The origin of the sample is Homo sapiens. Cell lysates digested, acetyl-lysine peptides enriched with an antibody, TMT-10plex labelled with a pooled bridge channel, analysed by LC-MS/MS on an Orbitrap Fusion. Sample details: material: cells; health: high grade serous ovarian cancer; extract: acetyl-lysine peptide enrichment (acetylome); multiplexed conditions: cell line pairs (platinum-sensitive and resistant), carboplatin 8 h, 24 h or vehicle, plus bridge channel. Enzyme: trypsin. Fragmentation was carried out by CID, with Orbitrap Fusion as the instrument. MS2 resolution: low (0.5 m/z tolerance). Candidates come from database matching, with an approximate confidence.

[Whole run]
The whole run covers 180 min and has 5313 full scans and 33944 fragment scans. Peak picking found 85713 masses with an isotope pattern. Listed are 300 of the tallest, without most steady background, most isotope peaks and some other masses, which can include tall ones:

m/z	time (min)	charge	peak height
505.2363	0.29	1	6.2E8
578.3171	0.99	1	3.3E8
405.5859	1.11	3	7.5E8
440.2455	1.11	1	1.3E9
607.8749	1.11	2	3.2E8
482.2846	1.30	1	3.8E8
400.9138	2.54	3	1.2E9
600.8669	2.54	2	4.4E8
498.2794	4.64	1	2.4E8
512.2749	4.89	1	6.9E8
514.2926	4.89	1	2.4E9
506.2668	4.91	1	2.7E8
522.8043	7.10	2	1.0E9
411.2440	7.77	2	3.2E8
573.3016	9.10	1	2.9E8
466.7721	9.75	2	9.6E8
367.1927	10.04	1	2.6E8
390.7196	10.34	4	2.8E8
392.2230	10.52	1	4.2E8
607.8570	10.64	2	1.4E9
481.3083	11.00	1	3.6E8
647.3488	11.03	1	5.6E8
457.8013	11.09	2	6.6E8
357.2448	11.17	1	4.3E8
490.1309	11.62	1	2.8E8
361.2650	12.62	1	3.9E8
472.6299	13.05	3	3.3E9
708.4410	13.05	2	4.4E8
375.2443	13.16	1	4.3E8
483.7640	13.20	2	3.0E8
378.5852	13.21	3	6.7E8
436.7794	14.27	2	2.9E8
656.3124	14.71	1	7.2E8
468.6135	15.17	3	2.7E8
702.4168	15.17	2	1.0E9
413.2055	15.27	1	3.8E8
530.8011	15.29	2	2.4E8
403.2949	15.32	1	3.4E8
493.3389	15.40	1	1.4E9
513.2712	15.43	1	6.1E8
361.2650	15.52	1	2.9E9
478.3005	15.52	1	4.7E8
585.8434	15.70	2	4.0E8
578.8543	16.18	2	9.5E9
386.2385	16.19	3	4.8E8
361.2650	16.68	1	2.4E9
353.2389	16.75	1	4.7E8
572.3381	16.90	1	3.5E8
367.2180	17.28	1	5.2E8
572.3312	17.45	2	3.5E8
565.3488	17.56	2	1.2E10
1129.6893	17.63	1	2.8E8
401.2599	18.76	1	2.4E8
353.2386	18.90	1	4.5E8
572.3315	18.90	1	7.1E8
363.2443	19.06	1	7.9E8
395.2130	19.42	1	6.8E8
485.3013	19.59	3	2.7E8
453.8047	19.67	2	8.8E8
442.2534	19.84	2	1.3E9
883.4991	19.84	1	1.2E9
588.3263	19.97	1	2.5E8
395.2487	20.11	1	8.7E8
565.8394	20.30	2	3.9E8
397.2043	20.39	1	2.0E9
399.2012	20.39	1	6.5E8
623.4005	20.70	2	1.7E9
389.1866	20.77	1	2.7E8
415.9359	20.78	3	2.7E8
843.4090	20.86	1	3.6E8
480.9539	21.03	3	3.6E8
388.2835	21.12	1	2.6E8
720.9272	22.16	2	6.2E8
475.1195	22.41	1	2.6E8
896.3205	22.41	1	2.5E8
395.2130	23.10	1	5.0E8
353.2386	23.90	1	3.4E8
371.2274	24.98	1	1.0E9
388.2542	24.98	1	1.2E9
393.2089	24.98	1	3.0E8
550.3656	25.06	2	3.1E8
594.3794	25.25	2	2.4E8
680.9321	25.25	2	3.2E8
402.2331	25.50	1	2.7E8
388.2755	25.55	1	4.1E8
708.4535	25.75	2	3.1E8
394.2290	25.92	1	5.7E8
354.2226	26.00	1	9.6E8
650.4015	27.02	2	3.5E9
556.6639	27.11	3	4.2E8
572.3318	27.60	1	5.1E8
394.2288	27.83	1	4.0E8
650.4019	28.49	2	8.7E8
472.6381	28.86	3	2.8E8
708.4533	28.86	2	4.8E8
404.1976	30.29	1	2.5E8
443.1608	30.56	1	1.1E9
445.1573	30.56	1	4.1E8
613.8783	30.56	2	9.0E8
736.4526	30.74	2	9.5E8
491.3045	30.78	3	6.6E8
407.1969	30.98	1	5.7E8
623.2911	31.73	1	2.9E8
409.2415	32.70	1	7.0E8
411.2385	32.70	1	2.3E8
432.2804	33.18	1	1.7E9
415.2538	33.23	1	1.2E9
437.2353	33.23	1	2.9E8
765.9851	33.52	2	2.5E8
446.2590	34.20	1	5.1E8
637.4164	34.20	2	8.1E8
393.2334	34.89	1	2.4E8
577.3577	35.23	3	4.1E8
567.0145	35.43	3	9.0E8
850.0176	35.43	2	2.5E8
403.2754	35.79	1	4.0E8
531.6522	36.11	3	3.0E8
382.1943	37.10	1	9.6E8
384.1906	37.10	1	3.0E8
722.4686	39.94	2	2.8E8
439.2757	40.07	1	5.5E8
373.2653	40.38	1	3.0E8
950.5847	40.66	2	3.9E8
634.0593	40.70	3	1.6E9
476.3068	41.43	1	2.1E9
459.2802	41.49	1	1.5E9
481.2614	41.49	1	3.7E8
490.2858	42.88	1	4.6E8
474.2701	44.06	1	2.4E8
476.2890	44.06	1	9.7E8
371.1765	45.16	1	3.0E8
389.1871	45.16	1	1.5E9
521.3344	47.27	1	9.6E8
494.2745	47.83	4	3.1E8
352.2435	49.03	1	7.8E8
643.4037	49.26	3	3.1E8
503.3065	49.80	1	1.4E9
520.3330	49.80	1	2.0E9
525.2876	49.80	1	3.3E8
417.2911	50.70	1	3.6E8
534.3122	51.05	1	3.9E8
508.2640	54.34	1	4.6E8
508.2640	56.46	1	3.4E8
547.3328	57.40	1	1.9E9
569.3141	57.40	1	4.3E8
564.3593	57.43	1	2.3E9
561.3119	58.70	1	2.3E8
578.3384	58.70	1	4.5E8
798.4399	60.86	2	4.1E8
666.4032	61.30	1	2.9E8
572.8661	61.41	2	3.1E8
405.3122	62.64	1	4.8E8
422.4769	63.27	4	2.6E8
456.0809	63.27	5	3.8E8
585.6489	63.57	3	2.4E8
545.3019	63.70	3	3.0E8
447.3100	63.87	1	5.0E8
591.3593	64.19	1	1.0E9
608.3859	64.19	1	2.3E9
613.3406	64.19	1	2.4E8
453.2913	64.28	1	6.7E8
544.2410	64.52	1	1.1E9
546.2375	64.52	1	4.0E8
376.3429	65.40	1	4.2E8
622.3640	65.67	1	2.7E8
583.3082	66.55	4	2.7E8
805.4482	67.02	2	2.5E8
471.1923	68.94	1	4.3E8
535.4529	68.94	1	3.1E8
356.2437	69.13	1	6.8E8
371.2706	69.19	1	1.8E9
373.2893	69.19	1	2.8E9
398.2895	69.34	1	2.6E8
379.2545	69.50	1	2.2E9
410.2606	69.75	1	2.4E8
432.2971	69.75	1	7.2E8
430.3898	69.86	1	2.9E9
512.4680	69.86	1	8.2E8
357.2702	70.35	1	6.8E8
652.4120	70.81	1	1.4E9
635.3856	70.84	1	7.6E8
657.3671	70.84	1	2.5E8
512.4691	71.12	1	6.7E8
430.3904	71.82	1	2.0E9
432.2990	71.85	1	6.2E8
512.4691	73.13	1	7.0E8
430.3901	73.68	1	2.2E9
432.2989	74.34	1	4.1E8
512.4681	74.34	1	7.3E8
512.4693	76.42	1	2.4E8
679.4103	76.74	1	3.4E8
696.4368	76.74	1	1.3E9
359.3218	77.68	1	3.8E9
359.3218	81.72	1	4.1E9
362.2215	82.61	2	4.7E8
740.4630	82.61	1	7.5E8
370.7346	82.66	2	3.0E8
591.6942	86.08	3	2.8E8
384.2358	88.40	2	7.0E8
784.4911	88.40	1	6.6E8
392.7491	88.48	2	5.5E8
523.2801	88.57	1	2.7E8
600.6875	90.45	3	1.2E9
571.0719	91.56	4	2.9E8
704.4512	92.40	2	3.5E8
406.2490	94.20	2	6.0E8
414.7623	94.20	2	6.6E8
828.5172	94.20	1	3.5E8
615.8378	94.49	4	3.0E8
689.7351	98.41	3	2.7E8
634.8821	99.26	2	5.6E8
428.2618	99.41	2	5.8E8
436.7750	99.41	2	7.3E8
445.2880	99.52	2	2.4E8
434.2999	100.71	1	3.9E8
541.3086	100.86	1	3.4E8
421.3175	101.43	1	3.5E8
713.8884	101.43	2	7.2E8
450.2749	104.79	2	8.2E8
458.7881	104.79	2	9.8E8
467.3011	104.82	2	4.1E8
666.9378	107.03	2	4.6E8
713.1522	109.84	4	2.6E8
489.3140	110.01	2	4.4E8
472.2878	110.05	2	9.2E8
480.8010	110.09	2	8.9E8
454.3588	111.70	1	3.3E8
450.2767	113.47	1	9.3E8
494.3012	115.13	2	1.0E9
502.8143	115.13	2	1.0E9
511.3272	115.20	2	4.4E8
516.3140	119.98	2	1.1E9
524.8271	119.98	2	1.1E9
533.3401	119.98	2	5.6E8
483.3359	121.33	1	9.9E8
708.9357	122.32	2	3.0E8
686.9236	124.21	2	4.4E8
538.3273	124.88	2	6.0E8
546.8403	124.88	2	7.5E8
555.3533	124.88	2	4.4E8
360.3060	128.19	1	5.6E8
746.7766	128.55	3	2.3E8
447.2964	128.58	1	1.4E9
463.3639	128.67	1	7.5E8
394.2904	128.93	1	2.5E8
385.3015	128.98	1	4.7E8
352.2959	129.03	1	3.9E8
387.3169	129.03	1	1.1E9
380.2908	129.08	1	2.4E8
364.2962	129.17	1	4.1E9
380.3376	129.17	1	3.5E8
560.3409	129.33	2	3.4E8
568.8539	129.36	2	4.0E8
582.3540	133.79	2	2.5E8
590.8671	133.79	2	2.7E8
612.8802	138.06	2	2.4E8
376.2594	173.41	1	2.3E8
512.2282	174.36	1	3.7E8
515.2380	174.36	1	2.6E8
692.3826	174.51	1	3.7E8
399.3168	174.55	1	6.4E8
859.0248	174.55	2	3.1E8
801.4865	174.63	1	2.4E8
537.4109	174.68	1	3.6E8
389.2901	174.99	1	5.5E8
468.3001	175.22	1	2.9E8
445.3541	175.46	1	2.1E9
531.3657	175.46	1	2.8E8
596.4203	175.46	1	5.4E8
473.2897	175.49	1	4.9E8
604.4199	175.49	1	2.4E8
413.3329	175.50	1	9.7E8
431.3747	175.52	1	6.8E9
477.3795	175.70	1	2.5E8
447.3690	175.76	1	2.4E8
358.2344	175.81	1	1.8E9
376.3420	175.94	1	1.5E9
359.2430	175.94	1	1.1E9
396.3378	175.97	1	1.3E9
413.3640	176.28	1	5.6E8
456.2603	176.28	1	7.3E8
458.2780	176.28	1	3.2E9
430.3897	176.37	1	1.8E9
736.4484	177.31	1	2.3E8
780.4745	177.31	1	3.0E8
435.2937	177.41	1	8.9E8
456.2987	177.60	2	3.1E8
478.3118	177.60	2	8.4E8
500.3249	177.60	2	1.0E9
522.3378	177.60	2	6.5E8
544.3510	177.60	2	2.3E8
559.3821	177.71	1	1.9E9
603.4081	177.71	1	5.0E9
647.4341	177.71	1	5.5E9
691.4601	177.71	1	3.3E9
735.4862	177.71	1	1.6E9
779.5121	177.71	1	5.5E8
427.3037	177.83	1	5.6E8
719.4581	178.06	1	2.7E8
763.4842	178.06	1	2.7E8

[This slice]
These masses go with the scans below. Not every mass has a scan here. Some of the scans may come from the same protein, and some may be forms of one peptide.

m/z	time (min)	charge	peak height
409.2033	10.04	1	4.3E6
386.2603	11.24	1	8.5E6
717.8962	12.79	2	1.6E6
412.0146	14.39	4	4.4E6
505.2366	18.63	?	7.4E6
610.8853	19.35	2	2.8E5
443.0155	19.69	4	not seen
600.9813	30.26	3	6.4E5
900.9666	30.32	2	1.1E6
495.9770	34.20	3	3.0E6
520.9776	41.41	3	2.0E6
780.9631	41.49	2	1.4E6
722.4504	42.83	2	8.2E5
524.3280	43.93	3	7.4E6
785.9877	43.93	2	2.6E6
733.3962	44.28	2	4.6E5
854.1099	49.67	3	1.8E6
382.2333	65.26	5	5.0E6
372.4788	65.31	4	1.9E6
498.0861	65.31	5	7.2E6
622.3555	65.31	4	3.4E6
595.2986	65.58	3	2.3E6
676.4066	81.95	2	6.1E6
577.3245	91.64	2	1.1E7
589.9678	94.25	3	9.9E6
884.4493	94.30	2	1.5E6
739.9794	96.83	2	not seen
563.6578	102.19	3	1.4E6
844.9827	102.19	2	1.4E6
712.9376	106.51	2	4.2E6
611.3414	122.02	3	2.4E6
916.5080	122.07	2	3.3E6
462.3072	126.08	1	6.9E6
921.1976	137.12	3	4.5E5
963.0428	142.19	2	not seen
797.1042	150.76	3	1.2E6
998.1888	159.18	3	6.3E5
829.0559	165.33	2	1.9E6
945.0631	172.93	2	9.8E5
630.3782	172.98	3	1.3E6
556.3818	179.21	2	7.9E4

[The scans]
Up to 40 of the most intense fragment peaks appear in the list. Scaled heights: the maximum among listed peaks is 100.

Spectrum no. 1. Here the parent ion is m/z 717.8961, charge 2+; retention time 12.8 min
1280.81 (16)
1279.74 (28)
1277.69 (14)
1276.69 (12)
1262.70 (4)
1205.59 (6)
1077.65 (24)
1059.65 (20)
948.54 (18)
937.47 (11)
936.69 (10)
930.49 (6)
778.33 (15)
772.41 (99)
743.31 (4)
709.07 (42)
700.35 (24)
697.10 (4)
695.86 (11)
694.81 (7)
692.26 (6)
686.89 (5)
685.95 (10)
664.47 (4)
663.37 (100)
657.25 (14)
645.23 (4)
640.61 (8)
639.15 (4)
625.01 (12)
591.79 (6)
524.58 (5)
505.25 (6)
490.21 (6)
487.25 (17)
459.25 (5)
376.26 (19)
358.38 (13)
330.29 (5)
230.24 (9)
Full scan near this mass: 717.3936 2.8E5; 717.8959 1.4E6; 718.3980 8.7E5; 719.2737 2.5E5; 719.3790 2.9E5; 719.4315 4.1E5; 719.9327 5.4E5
First choice: [TMT6plex]-QEK[Acetyl]DGTEK[TMT6plex] [0.99]
Protein: High mobility group protein HMG-I/HMG-Y (HMGA1, P17096)
Fragment assignments:
m/z 376.26: y1
m/z 505.25: y2
m/z 663.37: y4
m/z 778.33: y5
m/z 948.54: y6
m/z 1077.65: y7
m/z 487.25: b2
m/z 657.25: b3
m/z 772.41: b4
m/z 1059.65: b7
m/z 645.23: y4-H2O
m/z 330.29: a1
m/z 459.25: a2
m/z 358.38: b1 or y1-H2O
m/z 709.07: precursor-H2O++
m/z 664.47: y4 M+1

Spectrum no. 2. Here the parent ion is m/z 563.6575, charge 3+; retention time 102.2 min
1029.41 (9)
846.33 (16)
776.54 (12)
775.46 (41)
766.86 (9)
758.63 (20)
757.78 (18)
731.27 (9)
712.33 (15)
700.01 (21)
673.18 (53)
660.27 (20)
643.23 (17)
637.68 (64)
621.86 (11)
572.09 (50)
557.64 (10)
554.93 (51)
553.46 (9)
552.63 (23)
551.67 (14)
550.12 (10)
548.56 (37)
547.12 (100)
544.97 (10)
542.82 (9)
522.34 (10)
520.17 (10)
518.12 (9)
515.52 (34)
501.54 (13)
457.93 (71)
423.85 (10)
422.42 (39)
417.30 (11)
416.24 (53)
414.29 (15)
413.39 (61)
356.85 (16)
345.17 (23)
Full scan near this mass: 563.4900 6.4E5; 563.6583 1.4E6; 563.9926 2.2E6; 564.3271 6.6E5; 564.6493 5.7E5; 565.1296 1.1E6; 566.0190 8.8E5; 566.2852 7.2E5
First choice: [TMT6plex]-AITGASLADIMAK[Acetyl]R [0.99]
Protein: Large ribosomal subunit protein eL24 (RPL24, P83731)
Fragment assignments:
m/z 345.17: y2
m/z 416.24: y3
m/z 547.12: y4
m/z 660.27: y5
m/z 775.46: y6
m/z 846.33: y7
m/z 423.85: y7++
m/z 643.23: b5
m/z 422.42: b7++
m/z 457.93: b8++
m/z 1029.41: b9
m/z 515.52: b9++
m/z 637.68: b11++
m/z 673.18: b12++
m/z 757.78: b13++
m/z 712.33: b6-H2O
m/z 413.39: b7-H2O++
m/z 572.09: b10++ or b4
m/z 557.64: precursor-H2O+++
m/z 417.30: y3 M+1
m/z 776.54: y6 M+1

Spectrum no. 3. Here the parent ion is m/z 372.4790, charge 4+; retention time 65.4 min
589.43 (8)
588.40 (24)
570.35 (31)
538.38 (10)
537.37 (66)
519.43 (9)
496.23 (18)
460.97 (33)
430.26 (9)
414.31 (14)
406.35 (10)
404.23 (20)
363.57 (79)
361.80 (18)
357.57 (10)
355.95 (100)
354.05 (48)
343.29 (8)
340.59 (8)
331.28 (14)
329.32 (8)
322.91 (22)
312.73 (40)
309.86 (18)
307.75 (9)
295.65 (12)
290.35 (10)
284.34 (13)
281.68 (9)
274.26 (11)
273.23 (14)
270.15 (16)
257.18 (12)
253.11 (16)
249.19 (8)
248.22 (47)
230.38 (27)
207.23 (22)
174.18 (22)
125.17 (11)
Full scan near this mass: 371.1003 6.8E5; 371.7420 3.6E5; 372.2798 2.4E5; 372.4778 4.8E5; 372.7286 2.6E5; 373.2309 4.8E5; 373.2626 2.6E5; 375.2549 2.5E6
First choice: [TMT6plex]-ISHLFFHK[TMT6plex] [0.75]; other [0.25]
Protein: Ubiquitin carboxyl-terminal hydrolase 7 (USP7, Q93009), if the peptide is right
Fragment assignments:
m/z 404.23: y4++
m/z 460.97: y5++
m/z 307.75: y5+++
m/z 343.29: b1
m/z 430.26: b2
m/z 284.34: b3++
m/z 340.59: b4++
m/z 414.31: b5++

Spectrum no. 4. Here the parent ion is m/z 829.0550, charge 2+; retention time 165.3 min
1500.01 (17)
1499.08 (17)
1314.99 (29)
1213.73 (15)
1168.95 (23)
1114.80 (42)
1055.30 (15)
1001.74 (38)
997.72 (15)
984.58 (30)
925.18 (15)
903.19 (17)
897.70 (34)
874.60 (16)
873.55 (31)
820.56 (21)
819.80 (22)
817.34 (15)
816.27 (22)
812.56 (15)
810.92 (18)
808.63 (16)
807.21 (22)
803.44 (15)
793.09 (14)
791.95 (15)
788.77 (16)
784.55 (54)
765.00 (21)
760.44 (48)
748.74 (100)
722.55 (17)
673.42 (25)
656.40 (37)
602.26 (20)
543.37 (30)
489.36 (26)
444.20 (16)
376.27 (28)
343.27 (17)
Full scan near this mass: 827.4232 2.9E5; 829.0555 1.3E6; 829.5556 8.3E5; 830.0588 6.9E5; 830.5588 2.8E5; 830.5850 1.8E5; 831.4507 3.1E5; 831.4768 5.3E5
First choice: [TMT6plex]-ITVLQLSALLK[TMT6plex] [0.99]
Protein: E3 ubiquitin-protein ligase UBR4 (UBR4, Q5T4S7)
Fragment assignments:
m/z 376.27: y1
m/z 489.36: y2
m/z 602.26: y3
m/z 673.42: y4
m/z 760.44: y5
m/z 873.55: y6
m/z 1001.74: y7
m/z 1114.80: y8
m/z 1213.73: y9
m/z 1314.99: y10
m/z 343.27: b1
m/z 444.20: b2
m/z 543.37: b3
m/z 656.40: b4
m/z 784.55: b5
m/z 897.70: b6
m/z 984.58: b7
m/z 1168.95: b9
m/z 874.60: y6 M+1

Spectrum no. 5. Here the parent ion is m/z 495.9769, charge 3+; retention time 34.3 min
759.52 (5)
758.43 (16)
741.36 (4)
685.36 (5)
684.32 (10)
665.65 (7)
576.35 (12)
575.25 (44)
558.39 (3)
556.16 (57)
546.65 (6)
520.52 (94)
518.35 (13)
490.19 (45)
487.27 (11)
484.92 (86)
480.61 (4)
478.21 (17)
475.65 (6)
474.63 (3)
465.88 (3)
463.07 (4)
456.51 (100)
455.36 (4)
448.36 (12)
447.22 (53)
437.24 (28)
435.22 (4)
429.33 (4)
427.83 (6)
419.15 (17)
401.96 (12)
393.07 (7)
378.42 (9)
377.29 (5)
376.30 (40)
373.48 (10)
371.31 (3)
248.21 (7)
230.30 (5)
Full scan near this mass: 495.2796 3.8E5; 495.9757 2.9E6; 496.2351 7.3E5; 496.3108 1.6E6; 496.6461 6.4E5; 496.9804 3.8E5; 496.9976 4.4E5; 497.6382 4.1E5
First choice: [TMT6plex]-NNILNLQAK[TMT6plex] [0.65]; other [0.35]
Protein: Zinc finger protein 285 (ZNF285, Q96NJ3), if the peptide is right
Fragment assignments:
m/z 376.30: y1
m/z 447.22: y2
m/z 575.25: y3
m/z 401.96: y5++
m/z 684.32: b4
m/z 456.51: b6++
m/z 520.52: b7++
m/z 556.16: b8++
m/z 490.19: precursor-H2O+++
m/z 377.29: y1 M+1
m/z 448.36: y2 M+1
m/z 576.35: y3 M+1
m/z 685.36: b4 M+1

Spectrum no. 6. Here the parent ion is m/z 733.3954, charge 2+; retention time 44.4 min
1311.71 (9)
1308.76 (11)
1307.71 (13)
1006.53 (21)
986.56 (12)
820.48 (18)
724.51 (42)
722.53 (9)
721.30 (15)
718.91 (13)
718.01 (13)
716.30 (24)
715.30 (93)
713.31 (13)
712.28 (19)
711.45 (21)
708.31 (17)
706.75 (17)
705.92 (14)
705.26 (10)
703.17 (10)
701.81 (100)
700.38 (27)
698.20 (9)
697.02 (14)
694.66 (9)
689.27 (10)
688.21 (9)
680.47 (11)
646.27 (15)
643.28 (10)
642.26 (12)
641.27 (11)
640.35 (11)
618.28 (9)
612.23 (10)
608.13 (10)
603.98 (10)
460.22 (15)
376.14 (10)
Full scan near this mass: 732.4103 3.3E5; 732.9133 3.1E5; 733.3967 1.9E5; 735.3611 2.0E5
First choice: [TMT6plex]-GK[Acetyl]FSEGEATLR [0.90]
Protein: Glutamine--tRNA ligase (QARS1, P47897)
Fragment assignments:
m/z 460.22: y4
m/z 646.27: y6
m/z 820.48: b5
m/z 1006.53: b7
m/z 724.51: precursor-H2O++

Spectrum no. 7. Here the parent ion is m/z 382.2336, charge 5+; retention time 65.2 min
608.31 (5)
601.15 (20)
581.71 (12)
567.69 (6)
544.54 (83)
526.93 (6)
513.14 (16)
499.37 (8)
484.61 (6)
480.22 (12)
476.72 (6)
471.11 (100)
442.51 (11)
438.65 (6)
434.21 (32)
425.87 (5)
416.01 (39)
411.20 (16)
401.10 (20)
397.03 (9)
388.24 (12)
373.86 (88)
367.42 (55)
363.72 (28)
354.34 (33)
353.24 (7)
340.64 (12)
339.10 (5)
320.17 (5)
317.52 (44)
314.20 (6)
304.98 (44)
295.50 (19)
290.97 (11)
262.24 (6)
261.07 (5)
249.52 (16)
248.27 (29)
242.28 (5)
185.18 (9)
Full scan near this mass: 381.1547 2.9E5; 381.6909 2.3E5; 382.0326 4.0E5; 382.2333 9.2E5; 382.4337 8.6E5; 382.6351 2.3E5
First choice: unknown

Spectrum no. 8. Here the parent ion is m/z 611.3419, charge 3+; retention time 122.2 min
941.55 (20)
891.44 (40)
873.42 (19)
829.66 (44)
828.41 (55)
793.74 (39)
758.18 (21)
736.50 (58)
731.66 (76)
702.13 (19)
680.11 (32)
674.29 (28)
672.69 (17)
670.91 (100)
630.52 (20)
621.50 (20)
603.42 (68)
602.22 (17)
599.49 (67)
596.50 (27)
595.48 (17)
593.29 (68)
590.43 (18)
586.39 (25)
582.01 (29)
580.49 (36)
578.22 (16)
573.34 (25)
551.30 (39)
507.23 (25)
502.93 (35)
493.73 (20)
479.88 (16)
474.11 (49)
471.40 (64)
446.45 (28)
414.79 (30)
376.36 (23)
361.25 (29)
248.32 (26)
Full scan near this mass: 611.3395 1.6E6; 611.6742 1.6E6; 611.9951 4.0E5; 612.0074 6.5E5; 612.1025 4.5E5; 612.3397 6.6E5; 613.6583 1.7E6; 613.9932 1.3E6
First choice: [TMT6plex]-PYLPQIC[Carbamidomethyl]GTVLWR [0.99]
Protein: Splicing factor 3B subunit 1 (SF3B1, O75533)
Fragment assignments:
m/z 361.25: y2
m/z 474.11: y3
m/z 573.34: y4
m/z 674.29: y5
m/z 731.66: y6
m/z 891.44: y7
m/z 446.45: y7++
m/z 502.93: y8++
m/z 603.42: b3
m/z 828.41: b5
m/z 941.55: b6
m/z 471.40: b6++
m/z 551.30: b7++
m/z 630.52: b9++
m/z 680.11: b10++
m/z 736.50: b11++
m/z 493.73: y8-H2O++
m/z 621.50: b9-H2O++
m/z 670.91: b10-H2O++

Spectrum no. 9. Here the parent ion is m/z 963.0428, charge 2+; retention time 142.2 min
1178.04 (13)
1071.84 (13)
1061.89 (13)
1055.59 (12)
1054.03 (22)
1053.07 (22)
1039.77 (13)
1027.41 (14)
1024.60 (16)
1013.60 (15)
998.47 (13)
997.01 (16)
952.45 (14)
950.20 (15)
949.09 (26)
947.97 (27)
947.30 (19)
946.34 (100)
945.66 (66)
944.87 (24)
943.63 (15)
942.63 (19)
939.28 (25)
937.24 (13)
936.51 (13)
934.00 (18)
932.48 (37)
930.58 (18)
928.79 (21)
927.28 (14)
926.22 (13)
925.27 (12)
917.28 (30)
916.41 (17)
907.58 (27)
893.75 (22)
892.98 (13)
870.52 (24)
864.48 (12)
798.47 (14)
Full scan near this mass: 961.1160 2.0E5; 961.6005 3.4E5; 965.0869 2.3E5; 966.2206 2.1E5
First choice: [TMT6plex]-MMQINLTGFLNGK[TMT6plex] [0.60]; other [0.40]
Protein: Serine/arginine repetitive matrix protein 1 (SRRM1, Q8IYB3), if the peptide is right
Fragment assignments:
m/z 864.48: y6

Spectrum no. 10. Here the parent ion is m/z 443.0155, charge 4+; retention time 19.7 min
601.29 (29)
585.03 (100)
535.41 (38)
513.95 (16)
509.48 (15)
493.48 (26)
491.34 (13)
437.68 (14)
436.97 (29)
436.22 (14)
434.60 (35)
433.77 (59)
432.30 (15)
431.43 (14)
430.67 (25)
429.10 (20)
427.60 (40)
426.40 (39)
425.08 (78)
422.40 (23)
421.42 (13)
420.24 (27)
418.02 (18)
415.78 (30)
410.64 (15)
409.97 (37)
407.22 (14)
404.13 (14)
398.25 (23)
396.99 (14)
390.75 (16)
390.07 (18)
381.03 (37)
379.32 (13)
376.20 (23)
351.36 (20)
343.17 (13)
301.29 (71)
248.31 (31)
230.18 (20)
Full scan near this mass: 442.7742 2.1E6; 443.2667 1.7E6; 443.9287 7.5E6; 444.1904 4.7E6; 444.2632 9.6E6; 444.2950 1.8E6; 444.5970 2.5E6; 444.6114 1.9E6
First choice: no peptide assigned

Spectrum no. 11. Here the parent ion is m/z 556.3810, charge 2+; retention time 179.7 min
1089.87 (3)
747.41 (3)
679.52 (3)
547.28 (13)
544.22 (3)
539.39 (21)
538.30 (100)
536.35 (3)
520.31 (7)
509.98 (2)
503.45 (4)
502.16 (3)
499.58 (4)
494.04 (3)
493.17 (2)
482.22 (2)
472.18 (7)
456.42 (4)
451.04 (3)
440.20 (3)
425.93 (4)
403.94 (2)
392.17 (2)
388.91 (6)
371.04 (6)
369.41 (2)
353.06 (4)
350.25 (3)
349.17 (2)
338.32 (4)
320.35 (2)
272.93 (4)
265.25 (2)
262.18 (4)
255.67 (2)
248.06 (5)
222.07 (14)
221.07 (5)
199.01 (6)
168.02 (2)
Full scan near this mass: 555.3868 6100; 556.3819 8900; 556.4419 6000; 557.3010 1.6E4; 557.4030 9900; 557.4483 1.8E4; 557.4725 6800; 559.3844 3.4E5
First choice: unassigned

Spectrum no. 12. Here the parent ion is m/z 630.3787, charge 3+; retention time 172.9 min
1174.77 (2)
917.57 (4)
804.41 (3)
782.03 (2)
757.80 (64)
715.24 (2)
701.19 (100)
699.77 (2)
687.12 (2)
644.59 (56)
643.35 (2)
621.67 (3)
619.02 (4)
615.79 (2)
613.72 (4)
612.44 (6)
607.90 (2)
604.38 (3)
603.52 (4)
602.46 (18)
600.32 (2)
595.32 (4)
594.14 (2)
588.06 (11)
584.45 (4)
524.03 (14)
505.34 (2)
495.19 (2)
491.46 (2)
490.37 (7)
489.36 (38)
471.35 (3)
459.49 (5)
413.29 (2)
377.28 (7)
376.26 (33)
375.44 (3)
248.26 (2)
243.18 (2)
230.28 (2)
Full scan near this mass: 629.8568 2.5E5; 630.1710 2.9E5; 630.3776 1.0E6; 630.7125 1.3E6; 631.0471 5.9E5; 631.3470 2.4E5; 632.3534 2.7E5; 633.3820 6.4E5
First choice: [TMT6plex]-TFYYLEQLILK[TMT6plex] [0.99]
Protein: 60S ribosomal export protein NMD3 (NMD3, Q96D46)
Fragment assignments:
m/z 376.26: y1
m/z 489.36: y2
m/z 602.46: y3
m/z 804.41: b4
m/z 917.57: b5
m/z 459.49: b5++
m/z 524.03: b6++
m/z 1174.77: b7
m/z 588.06: b7++
m/z 644.59: b8++
m/z 701.19: b9++
m/z 757.80: b10++
m/z 471.35: y2-H2O
m/z 584.45: y3-H2O
m/z 377.28: y1 M+1
m/z 490.37: y2 M+1
m/z 603.52: y3 M+1

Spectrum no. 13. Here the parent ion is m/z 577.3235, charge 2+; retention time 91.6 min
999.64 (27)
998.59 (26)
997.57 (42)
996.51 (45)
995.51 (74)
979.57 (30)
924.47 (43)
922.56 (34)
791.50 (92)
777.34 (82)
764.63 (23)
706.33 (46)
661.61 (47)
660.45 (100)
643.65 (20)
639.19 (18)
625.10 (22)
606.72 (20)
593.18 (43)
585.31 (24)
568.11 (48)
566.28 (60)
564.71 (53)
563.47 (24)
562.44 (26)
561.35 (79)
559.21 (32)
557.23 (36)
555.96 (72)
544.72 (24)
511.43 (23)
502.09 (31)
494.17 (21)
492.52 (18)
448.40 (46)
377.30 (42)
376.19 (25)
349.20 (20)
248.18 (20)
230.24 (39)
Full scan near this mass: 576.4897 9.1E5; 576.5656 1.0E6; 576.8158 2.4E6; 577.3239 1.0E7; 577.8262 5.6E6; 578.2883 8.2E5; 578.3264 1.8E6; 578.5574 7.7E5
First choice: [TMT6plex]-FAIVMMGR [0.99]
Protein: Ubiquitin carboxyl-terminal hydrolase 7 (USP7, Q93009)
Fragment assignments:
m/z 494.17: y4
m/z 593.18: y5
m/z 706.33: y6
m/z 777.34: y7
m/z 377.30: b1
m/z 448.40: b2
m/z 561.35: b3
m/z 660.45: b4
m/z 791.50: b5
m/z 922.56: b6
m/z 979.57: b7
m/z 349.20: a1
m/z 568.11: precursor-H2O++
m/z 562.44: b3 M+1
m/z 661.61: b4 M+1

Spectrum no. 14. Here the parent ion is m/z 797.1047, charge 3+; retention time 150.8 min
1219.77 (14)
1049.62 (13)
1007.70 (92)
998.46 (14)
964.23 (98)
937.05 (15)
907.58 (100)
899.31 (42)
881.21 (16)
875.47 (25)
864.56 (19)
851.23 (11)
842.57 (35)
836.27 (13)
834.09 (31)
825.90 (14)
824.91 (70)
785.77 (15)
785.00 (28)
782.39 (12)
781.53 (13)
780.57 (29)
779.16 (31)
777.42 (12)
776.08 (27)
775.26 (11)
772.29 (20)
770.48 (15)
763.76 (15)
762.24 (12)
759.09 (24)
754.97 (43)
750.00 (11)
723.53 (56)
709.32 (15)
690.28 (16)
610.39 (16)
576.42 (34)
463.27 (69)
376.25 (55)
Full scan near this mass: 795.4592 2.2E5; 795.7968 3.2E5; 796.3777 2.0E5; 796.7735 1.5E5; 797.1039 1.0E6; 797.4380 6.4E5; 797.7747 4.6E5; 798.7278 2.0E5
First choice: [TMT6plex]-VFQFLNAK[Acetyl]C[Carbamidomethyl]ESAFLSK[TMT6plex] [0.99]
Protein: Large ribosomal subunit protein eL24 (RPL24, P83731)
Fragment assignments:
m/z 376.25: y1
m/z 463.27: y2
m/z 576.42: y3
m/z 723.53: y4
m/z 763.76: y11++
m/z 864.56: b5
m/z 1049.62: b7
m/z 1219.77: b8
m/z 610.39: b8++
m/z 690.28: b9++
m/z 754.97: b10++
m/z 834.09: b12++
m/z 907.58: b13++
m/z 964.23: b14++
m/z 1007.70: b15++
m/z 777.42: y5-NH3
m/z 824.91: b12-H2O++

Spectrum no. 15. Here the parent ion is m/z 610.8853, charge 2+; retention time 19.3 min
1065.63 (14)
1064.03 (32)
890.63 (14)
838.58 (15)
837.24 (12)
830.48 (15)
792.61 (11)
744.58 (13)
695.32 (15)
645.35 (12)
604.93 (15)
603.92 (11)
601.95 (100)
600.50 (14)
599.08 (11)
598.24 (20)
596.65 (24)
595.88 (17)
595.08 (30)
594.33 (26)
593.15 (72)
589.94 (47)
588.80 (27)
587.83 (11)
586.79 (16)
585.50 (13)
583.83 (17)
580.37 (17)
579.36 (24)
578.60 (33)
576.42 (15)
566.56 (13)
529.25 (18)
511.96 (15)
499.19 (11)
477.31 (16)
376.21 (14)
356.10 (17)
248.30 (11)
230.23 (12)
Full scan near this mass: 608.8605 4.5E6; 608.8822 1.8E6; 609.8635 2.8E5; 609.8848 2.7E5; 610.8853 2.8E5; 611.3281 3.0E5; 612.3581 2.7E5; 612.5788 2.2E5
First choice: [TMT6plex]-TSGK[Acetyl]VTK[TMT6plex] [0.95]
Protein: Serine/arginine repetitive matrix protein 1 (SRRM1, Q8IYB3)
Fragment assignments:
m/z 376.21: y1
m/z 477.31: y2
m/z 576.42: y3
m/z 890.63: y6
m/z 645.35: b4
m/z 744.58: b5
m/z 601.95: precursor-H2O++

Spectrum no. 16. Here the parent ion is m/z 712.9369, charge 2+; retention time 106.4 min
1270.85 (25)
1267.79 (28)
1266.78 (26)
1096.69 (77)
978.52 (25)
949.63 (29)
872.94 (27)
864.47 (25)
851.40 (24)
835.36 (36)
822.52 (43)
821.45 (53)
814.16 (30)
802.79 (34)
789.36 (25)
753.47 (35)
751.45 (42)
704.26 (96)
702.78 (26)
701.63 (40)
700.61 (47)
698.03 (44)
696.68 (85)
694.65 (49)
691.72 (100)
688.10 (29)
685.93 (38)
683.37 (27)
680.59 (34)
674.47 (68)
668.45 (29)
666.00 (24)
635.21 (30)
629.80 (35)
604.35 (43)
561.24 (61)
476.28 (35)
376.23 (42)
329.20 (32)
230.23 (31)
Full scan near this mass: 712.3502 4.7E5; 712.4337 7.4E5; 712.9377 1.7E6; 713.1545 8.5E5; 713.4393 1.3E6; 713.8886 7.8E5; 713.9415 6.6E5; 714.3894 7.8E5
First choice: [TMT6plex]-VFQFLNAK[TMT6plex] [0.99]
Protein: Large ribosomal subunit protein eL24 (RPL24, P83731)
Fragment assignments:
m/z 376.23: y1
m/z 561.24: y3
m/z 674.47: y4
m/z 821.45: y5
m/z 949.63: y6
m/z 1096.69: y7
m/z 329.20: b1
m/z 476.28: b2
m/z 604.35: b3
m/z 751.45: b4
m/z 864.47: b5
m/z 978.52: b6
m/z 704.26: precursor-H2O++

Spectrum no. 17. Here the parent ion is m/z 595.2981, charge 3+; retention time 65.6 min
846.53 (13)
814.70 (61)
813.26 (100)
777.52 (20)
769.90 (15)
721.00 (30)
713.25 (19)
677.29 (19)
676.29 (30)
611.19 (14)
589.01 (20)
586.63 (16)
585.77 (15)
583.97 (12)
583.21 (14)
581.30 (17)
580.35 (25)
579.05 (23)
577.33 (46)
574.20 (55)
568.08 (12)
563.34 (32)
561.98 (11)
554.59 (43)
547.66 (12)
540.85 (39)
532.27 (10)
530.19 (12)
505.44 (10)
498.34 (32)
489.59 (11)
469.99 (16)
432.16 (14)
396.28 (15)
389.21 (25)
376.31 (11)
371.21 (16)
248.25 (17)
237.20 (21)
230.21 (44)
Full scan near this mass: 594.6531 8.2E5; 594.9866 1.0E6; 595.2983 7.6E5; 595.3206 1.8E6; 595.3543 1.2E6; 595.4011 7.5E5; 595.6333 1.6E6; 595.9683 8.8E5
First choice: [TMT6plex]-YHFNM[Oxidation]GLLMGEAR [0.99]
Protein: Glutamine--tRNA ligase (QARS1, P47897)
Fragment assignments:
m/z 432.16: y4
m/z 563.34: y5
m/z 676.29: y6
m/z 846.53: y8
m/z 530.19: b2
m/z 396.28: b4++
m/z 469.99: b5++
m/z 498.34: b6++
m/z 611.19: b8++
m/z 769.90: b11++
m/z 554.59: y10++ or b7++

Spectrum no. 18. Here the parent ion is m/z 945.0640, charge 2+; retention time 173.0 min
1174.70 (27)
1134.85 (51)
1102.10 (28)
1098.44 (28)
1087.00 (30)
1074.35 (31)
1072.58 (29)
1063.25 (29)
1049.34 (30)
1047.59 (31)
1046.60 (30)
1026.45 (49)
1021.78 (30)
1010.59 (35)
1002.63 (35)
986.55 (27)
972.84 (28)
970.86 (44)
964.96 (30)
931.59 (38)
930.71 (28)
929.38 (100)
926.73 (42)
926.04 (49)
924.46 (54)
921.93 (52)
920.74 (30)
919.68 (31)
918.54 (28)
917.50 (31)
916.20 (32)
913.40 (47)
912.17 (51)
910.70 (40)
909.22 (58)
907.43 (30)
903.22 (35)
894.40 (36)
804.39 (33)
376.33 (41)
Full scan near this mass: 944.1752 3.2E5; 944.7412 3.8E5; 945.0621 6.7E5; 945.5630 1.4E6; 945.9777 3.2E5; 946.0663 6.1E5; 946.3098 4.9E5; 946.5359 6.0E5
Same neutral mass as scan 12, at another charge and at about the same time. Recurring here: scan 12's b4, b5, b7 and y1.
First choice: [TMT6plex]-TFYYLEQLILK[TMT6plex] [0.90]
Protein: 60S ribosomal export protein NMD3 (NMD3, Q96D46)
Fragment assignments:
m/z 376.33: y1
m/z 972.84: y6
m/z 804.39: b4
m/z 917.50: b5
m/z 1046.60: b6
m/z 1174.70: b7

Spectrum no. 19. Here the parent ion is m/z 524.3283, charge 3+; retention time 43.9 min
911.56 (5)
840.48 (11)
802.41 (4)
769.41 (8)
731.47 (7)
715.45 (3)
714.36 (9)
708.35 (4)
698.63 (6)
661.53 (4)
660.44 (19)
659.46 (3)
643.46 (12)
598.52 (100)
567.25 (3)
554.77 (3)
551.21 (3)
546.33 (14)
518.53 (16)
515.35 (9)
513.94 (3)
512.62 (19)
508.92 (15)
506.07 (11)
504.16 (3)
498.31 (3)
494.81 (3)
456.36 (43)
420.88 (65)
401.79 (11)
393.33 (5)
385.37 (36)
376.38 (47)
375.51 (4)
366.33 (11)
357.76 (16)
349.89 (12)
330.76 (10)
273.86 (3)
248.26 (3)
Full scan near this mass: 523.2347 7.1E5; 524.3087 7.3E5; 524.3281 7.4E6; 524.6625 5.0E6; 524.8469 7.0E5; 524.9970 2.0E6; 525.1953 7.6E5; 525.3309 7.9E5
First choice: [TMT6plex]-IAGQVAAANK[Acetyl]K[TMT6plex] [0.99]
Protein: Small ribosomal subunit protein eS19 (RPS19, P39019)
Fragment assignments:
m/z 376.38: y1
m/z 546.33: y2
m/z 273.86: y2++
m/z 660.44: y3
m/z 330.76: y3++
m/z 731.47: y4
m/z 366.33: y4++
m/z 802.41: y5
m/z 401.79: y5++
m/z 349.89: b5++
m/z 769.41: b6
m/z 385.37: b6++
m/z 840.48: b7
m/z 420.88: b7++
m/z 911.56: b8
m/z 456.36: b8++
m/z 598.52: b10++
m/z 643.46: y3-NH3
m/z 714.36: y4-NH3
m/z 518.53: precursor-H2O+++
m/z 661.53: y3 M+1
m/z 715.45: y4-NH3 M+1

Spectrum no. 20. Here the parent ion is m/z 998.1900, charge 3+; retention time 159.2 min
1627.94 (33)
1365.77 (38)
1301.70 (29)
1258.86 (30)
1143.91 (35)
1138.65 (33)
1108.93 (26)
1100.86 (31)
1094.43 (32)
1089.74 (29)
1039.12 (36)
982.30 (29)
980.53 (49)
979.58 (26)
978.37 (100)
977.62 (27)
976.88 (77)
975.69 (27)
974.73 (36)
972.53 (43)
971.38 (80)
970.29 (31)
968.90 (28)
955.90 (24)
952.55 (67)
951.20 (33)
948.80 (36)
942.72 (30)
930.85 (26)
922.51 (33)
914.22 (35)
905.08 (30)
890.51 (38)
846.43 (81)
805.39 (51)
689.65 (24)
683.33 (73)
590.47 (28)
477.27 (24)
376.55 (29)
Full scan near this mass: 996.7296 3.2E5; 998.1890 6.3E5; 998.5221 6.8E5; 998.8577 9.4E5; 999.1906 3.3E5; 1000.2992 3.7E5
First choice: [TMT6plex]-SFVLEFHFEPNDYFTNSVLTK[TMT6plex] [0.99]
Protein: Nucleosome assembly protein 1-like 4 (NAP1L4, Q99733)
Fragment assignments:
m/z 477.27: y2
m/z 590.47: y3
m/z 689.65: y4
m/z 890.51: y6
m/z 1138.65: y8
m/z 1301.70: y9
m/z 1627.94: y12
m/z 1094.43: y16++
m/z 805.39: b5
m/z 1089.74: b7
m/z 1365.77: b9
m/z 683.33: b9++
m/z 846.43: b12++
m/z 1108.93: b16++
m/z 1258.86: b19++
m/z 952.55: b6 or y14++

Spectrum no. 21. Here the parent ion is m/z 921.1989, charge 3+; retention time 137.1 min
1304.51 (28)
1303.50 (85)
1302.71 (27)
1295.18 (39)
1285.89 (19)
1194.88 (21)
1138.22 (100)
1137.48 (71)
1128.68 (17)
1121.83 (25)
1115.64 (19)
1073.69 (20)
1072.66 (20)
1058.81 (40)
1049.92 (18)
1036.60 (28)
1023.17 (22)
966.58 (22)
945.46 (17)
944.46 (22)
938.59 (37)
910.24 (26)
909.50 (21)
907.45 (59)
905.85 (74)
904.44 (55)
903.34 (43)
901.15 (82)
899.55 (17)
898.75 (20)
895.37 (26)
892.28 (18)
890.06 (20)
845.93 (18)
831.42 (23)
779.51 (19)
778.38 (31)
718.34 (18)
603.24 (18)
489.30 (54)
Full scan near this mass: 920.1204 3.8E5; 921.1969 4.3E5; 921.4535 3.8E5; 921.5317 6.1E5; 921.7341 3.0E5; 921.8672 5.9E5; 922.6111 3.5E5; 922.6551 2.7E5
First choice: [Acetyl]-TSFRLALIQLQISSIK[TMT6plex]SDNVTR [0.90]
Protein: Omega-amidase NIT2 (NIT2, Q9NQR4)
Fragment assignments:
m/z 489.30: y4
m/z 845.93: y13++
m/z 909.50: y14++
m/z 718.34: b6
m/z 831.42: b7
m/z 944.46: b8
m/z 1072.66: b9
m/z 1036.60: b16++
m/z 1137.48: b18++

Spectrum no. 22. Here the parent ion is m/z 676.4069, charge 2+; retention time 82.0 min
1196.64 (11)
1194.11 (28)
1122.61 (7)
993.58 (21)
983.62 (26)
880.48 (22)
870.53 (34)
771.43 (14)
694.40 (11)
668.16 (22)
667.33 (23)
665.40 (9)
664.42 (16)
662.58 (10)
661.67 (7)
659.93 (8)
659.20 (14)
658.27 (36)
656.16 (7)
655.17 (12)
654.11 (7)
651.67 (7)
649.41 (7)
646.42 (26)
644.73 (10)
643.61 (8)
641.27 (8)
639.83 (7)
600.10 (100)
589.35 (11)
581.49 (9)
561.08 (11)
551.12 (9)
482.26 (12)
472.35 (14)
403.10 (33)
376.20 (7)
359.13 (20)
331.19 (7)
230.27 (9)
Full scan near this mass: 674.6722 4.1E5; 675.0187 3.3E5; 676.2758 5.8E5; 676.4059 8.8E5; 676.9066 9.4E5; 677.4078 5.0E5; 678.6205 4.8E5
First choice: [TMT6plex]-ELWLVIHGR [0.99]
Protein: Cytochrome b5 type B (CYB5B, O43169)
Fragment assignments:
m/z 482.26: y4
m/z 581.49: y5
m/z 694.40: y6
m/z 880.48: y7
m/z 993.58: y8
m/z 359.13: b1
m/z 472.35: b2
m/z 658.27: b3
m/z 771.43: b4
m/z 870.53: b5
m/z 983.62: b6
m/z 561.08: b7++
m/z 589.35: b8++
m/z 331.19: a1
m/z 667.33: precursor-H2O++
m/z 659.20: b3 M+1

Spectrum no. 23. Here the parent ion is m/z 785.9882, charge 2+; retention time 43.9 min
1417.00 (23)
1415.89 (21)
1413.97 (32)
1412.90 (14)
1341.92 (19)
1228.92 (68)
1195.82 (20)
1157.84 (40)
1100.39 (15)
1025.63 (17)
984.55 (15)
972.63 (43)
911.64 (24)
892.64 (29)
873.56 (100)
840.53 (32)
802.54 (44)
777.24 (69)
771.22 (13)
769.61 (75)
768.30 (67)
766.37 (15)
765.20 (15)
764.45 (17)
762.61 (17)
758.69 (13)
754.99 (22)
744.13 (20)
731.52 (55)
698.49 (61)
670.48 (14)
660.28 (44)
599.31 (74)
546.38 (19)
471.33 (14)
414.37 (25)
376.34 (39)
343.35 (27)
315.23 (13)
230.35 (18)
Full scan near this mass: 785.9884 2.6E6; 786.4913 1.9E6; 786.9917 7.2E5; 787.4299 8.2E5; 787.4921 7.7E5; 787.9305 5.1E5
The same neutral mass as scan 19, at another charge and at about the same time. Shared peaks include that scan's b6, b7, b8, y1, y2, y4 and y5.
First choice: [TMT6plex]-IAGQVAAANK[Acetyl]K[TMT6plex] [0.99]
Protein: Small ribosomal subunit protein eS19 (RPS19, P39019)
Fragment assignments:
m/z 376.34: y1
m/z 546.38: y2
m/z 731.52: y4
m/z 802.54: y5
m/z 873.56: y6
m/z 972.63: y7
m/z 1157.84: y9
m/z 1228.92: y10
m/z 343.35: b1
m/z 414.37: b2
m/z 471.33: b3
m/z 599.31: b4
m/z 698.49: b5
m/z 769.61: b6
m/z 840.53: b7
m/z 911.64: b8
m/z 1025.63: b9
m/z 1195.82: b10
m/z 315.23: a1
m/z 670.48: a5
m/z 777.24: precursor-H2O++

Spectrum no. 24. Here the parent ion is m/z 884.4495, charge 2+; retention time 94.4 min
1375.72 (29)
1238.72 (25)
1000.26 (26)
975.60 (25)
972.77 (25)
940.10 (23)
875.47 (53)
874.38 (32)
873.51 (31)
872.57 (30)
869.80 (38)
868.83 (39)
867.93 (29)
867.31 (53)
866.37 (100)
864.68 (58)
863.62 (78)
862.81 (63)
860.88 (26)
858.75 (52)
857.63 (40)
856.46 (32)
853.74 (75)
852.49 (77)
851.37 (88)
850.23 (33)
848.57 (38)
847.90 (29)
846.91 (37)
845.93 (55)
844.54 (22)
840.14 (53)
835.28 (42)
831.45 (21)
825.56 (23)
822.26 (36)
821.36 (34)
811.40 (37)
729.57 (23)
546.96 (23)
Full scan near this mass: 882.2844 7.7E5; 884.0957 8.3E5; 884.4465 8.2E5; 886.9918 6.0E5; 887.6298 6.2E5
First choice: [TMT6plex]-YHFNMGLLMGEAR [0.90]
Protein: Glutamine--tRNA ligase (QARS1, P47897)
Fragment assignments:
m/z 1238.72: y11
m/z 1375.72: y12 or b10-H2O
m/z 875.47: precursor-H2O++

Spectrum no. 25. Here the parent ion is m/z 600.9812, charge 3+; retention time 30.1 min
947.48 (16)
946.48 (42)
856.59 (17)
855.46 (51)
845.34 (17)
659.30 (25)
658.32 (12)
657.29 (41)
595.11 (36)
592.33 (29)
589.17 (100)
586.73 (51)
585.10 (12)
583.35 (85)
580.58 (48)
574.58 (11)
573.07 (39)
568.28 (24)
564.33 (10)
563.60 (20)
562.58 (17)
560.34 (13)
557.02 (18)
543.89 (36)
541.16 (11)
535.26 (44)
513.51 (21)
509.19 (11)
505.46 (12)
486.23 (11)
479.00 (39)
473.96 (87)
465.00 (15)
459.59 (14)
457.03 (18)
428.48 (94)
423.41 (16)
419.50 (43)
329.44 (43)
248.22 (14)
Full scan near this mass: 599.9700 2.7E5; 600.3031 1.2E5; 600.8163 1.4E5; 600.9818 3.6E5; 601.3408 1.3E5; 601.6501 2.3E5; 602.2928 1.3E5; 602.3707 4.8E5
First choice: [TMT6plex]-GGDSIGETPTPGASK[Acetyl]R [0.90]
Protein: Splicing factor 3B subunit 1 (SF3B1, O75533)
Fragment assignments:
m/z 560.34: y5
m/z 657.29: y6
m/z 855.46: y8
m/z 428.48: y8++
m/z 479.00: y9++
m/z 419.50: y12+++
m/z 659.30: b5
m/z 845.34: b7
m/z 423.41: b7++
m/z 946.48: b8
m/z 473.96: b8++
m/z 573.07: b10++
m/z 486.23: y4-NH3
m/z 595.11: precursor-H2O+++
m/z 658.32: y6 M+1
m/z 856.59: y8 M+1
m/z 947.48: b8 M+1

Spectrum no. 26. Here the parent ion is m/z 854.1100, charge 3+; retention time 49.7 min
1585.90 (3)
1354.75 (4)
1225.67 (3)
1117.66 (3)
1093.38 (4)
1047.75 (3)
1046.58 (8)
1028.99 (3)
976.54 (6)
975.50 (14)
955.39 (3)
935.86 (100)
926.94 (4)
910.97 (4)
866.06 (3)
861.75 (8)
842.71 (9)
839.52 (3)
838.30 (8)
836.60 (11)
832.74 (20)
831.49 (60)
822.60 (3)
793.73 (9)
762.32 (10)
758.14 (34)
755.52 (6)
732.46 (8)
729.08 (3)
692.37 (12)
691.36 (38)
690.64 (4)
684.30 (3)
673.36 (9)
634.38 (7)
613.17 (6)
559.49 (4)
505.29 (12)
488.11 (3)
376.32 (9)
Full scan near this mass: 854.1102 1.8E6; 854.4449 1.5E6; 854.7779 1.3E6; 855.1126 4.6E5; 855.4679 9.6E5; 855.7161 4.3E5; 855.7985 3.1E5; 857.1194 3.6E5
First choice: [TMT6plex]-SQSSIVPEEEQAANK[Acetyl]GEEK[TMT6plex] [0.99]
Protein: SWI/SNF-related matrix-associated actin-dependent regulator of chromatin subfamily E member 1 (SMARCE1, Q969G3)
Fragment assignments:
m/z 376.32: y1
m/z 505.29: y2
m/z 634.38: y3
m/z 691.36: y4
m/z 975.50: y6
m/z 1046.58: y7
m/z 1117.66: y8
m/z 559.49: y8++
m/z 732.46: b5
m/z 831.49: b6
m/z 758.14: b12++
m/z 1585.90: b13
m/z 793.73: b13++
m/z 935.86: b15++
m/z 1028.99: b17++
m/z 1093.38: b18++
m/z 673.36: y4-H2O
m/z 692.37: y4 M+1
m/z 976.54: y6 M+1
m/z 1047.75: y7 M+1

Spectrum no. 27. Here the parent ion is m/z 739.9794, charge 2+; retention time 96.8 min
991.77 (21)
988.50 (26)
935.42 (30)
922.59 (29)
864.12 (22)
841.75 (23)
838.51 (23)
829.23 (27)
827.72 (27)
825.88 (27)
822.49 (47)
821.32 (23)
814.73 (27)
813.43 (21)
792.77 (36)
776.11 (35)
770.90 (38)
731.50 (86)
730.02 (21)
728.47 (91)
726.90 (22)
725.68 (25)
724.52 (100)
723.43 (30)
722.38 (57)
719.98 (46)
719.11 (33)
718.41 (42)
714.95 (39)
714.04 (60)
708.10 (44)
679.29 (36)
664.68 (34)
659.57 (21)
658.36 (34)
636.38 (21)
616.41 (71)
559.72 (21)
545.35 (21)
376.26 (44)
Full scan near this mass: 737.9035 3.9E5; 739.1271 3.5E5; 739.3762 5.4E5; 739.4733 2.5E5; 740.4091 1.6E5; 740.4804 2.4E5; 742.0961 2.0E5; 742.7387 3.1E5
First choice: unknown

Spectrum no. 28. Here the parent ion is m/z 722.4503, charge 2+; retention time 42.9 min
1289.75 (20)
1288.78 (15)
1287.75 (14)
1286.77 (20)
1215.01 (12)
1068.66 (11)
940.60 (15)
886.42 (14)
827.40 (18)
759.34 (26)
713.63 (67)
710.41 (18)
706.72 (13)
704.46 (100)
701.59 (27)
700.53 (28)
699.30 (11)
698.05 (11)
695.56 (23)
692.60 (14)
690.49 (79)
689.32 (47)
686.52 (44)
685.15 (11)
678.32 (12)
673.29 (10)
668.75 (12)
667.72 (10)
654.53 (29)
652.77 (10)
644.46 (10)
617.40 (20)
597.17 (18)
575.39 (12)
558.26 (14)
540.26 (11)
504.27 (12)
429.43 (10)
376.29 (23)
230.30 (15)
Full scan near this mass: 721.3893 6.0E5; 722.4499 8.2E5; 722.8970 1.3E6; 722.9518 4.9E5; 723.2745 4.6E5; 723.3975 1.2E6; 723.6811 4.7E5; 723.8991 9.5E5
First choice: [TMT6plex]-AQEK[Acetyl]VLQK[TMT6plex] [0.99]
Protein: Myc box-dependent-interacting protein 1 (BIN1, O00499) (or a close relative)
Fragment assignments:
m/z 376.29: y1
m/z 504.27: y2
m/z 617.40: y3
m/z 886.42: y5
m/z 558.26: b3
m/z 827.40: b5
m/z 940.60: b6
m/z 1068.66: b7
m/z 540.26: b3-H2O
m/z 710.41: b4-H2O
m/z 713.63: precursor-H2O++

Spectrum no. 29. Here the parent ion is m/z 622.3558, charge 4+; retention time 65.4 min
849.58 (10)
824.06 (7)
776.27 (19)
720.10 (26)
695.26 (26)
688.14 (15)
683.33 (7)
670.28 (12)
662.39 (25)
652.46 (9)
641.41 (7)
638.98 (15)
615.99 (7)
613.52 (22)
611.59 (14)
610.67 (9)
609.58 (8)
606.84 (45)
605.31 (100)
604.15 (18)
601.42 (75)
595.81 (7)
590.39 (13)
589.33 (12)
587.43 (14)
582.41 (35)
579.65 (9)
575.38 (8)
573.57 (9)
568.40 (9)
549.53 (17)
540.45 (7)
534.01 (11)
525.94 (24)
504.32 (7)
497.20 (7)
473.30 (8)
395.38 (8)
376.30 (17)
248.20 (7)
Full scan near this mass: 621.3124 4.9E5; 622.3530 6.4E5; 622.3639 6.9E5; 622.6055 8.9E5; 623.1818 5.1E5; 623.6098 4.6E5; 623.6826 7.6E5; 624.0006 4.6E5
First choice: [TMT6plex]-HLATHFNLLIGAEAQHQK[TMT6plex] [0.99]
Protein: Liprin-beta-1 (PPFIBP1, Q86W92)
Fragment assignments:
m/z 376.30: y1
m/z 504.32: y2
m/z 641.41: y3
m/z 549.53: y8++
m/z 662.39: y10++
m/z 776.27: y12++
m/z 849.58: y13++
m/z 652.46: b4
m/z 395.38: b5++
m/z 525.94: b7++
m/z 582.41: b8++
m/z 638.98: b9++
m/z 824.06: b13++
m/z 573.57: b14+++ or b8-H2O++

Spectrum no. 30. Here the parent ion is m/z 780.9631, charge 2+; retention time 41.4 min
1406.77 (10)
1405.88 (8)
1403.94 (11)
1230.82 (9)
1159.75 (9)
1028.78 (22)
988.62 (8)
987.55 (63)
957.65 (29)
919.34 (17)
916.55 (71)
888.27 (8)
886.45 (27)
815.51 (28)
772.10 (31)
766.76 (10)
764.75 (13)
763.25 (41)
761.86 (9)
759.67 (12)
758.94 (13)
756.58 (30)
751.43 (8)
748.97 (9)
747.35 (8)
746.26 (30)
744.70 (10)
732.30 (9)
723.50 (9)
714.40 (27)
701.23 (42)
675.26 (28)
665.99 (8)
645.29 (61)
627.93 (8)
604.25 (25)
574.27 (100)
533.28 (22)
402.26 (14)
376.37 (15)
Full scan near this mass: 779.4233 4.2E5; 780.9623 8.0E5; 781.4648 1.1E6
First choice: [TMT6plex]-TAMAAAK[Acetyl]APTK[TMT6plex] [0.99]
Protein: Large ribosomal subunit protein eL24 (RPL24, P83731)
Fragment assignments:
m/z 376.37: y1
m/z 574.27: y3
m/z 645.29: y4
m/z 815.51: y5
m/z 886.45: y6
m/z 957.65: y7
m/z 1028.78: y8
m/z 1159.75: y9
m/z 1230.82: y10
m/z 402.26: b2
m/z 533.28: b3
m/z 604.25: b4
m/z 675.26: b5
m/z 746.26: b6
m/z 916.55: b7
m/z 987.55: b8
m/z 772.10: precursor-H2O++
m/z 747.35: b6 M+1
m/z 988.62: b8 M+1

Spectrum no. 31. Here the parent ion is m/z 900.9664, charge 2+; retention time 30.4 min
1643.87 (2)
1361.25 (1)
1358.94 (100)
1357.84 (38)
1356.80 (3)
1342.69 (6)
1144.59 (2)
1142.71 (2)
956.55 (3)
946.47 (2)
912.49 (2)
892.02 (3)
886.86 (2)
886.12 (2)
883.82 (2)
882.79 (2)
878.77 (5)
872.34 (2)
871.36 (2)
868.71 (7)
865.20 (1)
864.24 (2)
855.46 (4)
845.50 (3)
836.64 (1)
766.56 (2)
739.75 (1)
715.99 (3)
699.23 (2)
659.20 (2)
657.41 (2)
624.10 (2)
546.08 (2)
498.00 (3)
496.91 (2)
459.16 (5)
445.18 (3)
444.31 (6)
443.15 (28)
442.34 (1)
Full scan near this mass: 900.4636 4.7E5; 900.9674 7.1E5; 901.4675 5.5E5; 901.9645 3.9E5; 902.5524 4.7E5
Same neutral mass as scan 25, in a different charge state and at about the same time. The peaks in common include that scan's b7, b8, y6 and y8.
First choice: [TMT6plex]-GGDSIGETPTPGASK[Acetyl]R [0.90]
Protein: Splicing factor 3B subunit 1 (SF3B1, O75533)
Fragment assignments:
m/z 657.41: y6
m/z 855.46: y8
m/z 956.55: y9
m/z 1142.71: y11
m/z 1342.69: y13
m/z 459.16: b3
m/z 845.50: b7
m/z 946.47: b8
m/z 1144.59: b10
m/z 892.02: precursor-H2O++

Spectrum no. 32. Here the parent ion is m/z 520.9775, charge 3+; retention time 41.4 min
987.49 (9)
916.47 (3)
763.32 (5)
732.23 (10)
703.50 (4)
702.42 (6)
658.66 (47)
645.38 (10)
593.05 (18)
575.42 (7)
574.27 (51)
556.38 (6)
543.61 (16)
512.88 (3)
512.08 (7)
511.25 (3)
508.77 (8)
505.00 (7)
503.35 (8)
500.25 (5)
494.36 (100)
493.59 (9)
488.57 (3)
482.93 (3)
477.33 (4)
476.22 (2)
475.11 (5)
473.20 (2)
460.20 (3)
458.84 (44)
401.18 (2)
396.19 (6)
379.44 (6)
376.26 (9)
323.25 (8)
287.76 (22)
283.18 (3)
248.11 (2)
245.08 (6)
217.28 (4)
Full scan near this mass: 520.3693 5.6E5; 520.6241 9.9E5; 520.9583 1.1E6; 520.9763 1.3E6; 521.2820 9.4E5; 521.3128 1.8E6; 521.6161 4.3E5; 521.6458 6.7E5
Same neutral mass as scan 30, in a different charge state and at about the same time. The peaks in common include scan 30's b7, b8, y1, y3 and y4.
First choice: [TMT6plex]-TAMAAAK[Acetyl]APTK[TMT6plex] [0.90]
Protein: Large ribosomal subunit protein eL24 (RPL24, P83731)
Fragment assignments:
m/z 376.26: y1
m/z 477.33: y2
m/z 574.27: y3
m/z 287.76: y3++
m/z 645.38: y4
m/z 323.25: y4++
m/z 916.47: b7
m/z 458.84: b7++
m/z 987.49: b8
m/z 494.36: b8++
m/z 593.05: b10++
m/z 460.20: y2-NH3
m/z 556.38: y3-H2O
m/z 575.42: y3 M+1

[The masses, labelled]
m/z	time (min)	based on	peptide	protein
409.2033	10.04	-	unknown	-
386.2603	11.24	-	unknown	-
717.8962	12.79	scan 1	[TMT6plex]-QEK[Acetyl]DGTEK[TMT6plex]	HMGA1
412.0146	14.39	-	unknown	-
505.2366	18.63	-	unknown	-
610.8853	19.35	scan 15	[TMT6plex]-TSGK[Acetyl]VTK[TMT6plex]	SRRM1
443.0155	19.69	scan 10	unknown	-
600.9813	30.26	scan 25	[TMT6plex]-GGDSIGETPTPGASK[Acetyl]R	SF3B1
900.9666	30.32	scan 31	[TMT6plex]-GGDSIGETPTPGASK[Acetyl]R	SF3B1
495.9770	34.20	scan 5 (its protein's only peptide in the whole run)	[TMT6plex]-NNILNLQAK[TMT6plex] (uncertain)	ZNF285, if the peptide is right (rests on one peptide)
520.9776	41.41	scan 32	[TMT6plex]-TAMAAAK[Acetyl]APTK[TMT6plex]	RPL24
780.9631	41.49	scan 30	[TMT6plex]-TAMAAAK[Acetyl]APTK[TMT6plex]	RPL24
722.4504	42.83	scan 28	[TMT6plex]-AQEK[Acetyl]VLQK[TMT6plex]	BIN1 (or a close relative)
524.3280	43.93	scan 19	[TMT6plex]-IAGQVAAANK[Acetyl]K[TMT6plex]	RPS19
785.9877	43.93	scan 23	[TMT6plex]-IAGQVAAANK[Acetyl]K[TMT6plex]	RPS19
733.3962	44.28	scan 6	[TMT6plex]-GK[Acetyl]FSEGEATLR	QARS1
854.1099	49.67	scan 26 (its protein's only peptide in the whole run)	[TMT6plex]-SQSSIVPEEEQAANK[Acetyl]GEEK[TMT6plex]	SMARCE1 (rests on one peptide)
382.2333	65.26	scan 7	unknown	-
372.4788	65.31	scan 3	[TMT6plex]-ISHLFFHK[TMT6plex] (uncertain)	USP7, if the peptide is right
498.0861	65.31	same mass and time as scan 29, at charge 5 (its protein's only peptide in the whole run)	[TMT6plex]-HLATHFNLLIGAEAQHQK[TMT6plex]	PPFIBP1 (rests on one peptide)
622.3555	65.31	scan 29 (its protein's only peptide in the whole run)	[TMT6plex]-HLATHFNLLIGAEAQHQK[TMT6plex]	PPFIBP1 (rests on one peptide)
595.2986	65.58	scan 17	[TMT6plex]-YHFNM[Oxidation]GLLMGEAR	QARS1
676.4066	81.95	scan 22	[TMT6plex]-ELWLVIHGR	CYB5B
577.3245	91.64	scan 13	[TMT6plex]-FAIVMMGR	USP7
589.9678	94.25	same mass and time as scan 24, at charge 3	[TMT6plex]-YHFNMGLLMGEAR	QARS1
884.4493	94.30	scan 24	[TMT6plex]-YHFNMGLLMGEAR	QARS1
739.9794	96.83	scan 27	unknown	-
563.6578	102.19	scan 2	[TMT6plex]-AITGASLADIMAK[Acetyl]R	RPL24
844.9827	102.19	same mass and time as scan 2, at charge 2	[TMT6plex]-AITGASLADIMAK[Acetyl]R	RPL24
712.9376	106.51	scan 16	[TMT6plex]-VFQFLNAK[TMT6plex]	RPL24
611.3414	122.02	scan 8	[TMT6plex]-PYLPQIC[Carbamidomethyl]GTVLWR	SF3B1
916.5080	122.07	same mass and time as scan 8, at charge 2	[TMT6plex]-PYLPQIC[Carbamidomethyl]GTVLWR	SF3B1
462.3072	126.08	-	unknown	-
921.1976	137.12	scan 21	[Acetyl]-TSFRLALIQLQISSIK[TMT6plex]SDNVTR	NIT2
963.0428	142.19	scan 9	[TMT6plex]-MMQINLTGFLNGK[TMT6plex] (uncertain)	SRRM1, if the peptide is right
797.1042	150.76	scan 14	[TMT6plex]-VFQFLNAK[Acetyl]C[Carbamidomethyl]ESAFLSK[TMT6plex]	RPL24
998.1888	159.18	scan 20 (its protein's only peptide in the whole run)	[TMT6plex]-SFVLEFHFEPNDYFTNSVLTK[TMT6plex]	NAP1L4 (rests on one peptide)
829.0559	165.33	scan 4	[TMT6plex]-ITVLQLSALLK[TMT6plex]	UBR4
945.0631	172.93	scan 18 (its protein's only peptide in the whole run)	[TMT6plex]-TFYYLEQLILK[TMT6plex]	NMD3 (rests on one peptide)
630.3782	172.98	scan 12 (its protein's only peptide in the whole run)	[TMT6plex]-TFYYLEQLILK[TMT6plex]	NMD3 (rests on one peptide)
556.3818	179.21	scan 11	unknown	-

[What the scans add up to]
- Scans 2, 14, 16, 30 and 32: 4 peptides of Large ribosomal subunit protein eL24 (RPL24, P83731). These scans cover residues 28-43, 81-94 and 125-135 of its 157 residues.
- Scans 6, 17 and 24: 2 peptides of Glutamine--tRNA ligase (QARS1, P47897). These scans cover residues 142-154 and 393-403 of its 775 residues.
- Scans 8, 25 and 31: 2 peptides of Splicing factor 3B subunit 1 (SF3B1, O75533). These scans cover residues 319-334 and 927-939 of its 1304 residues.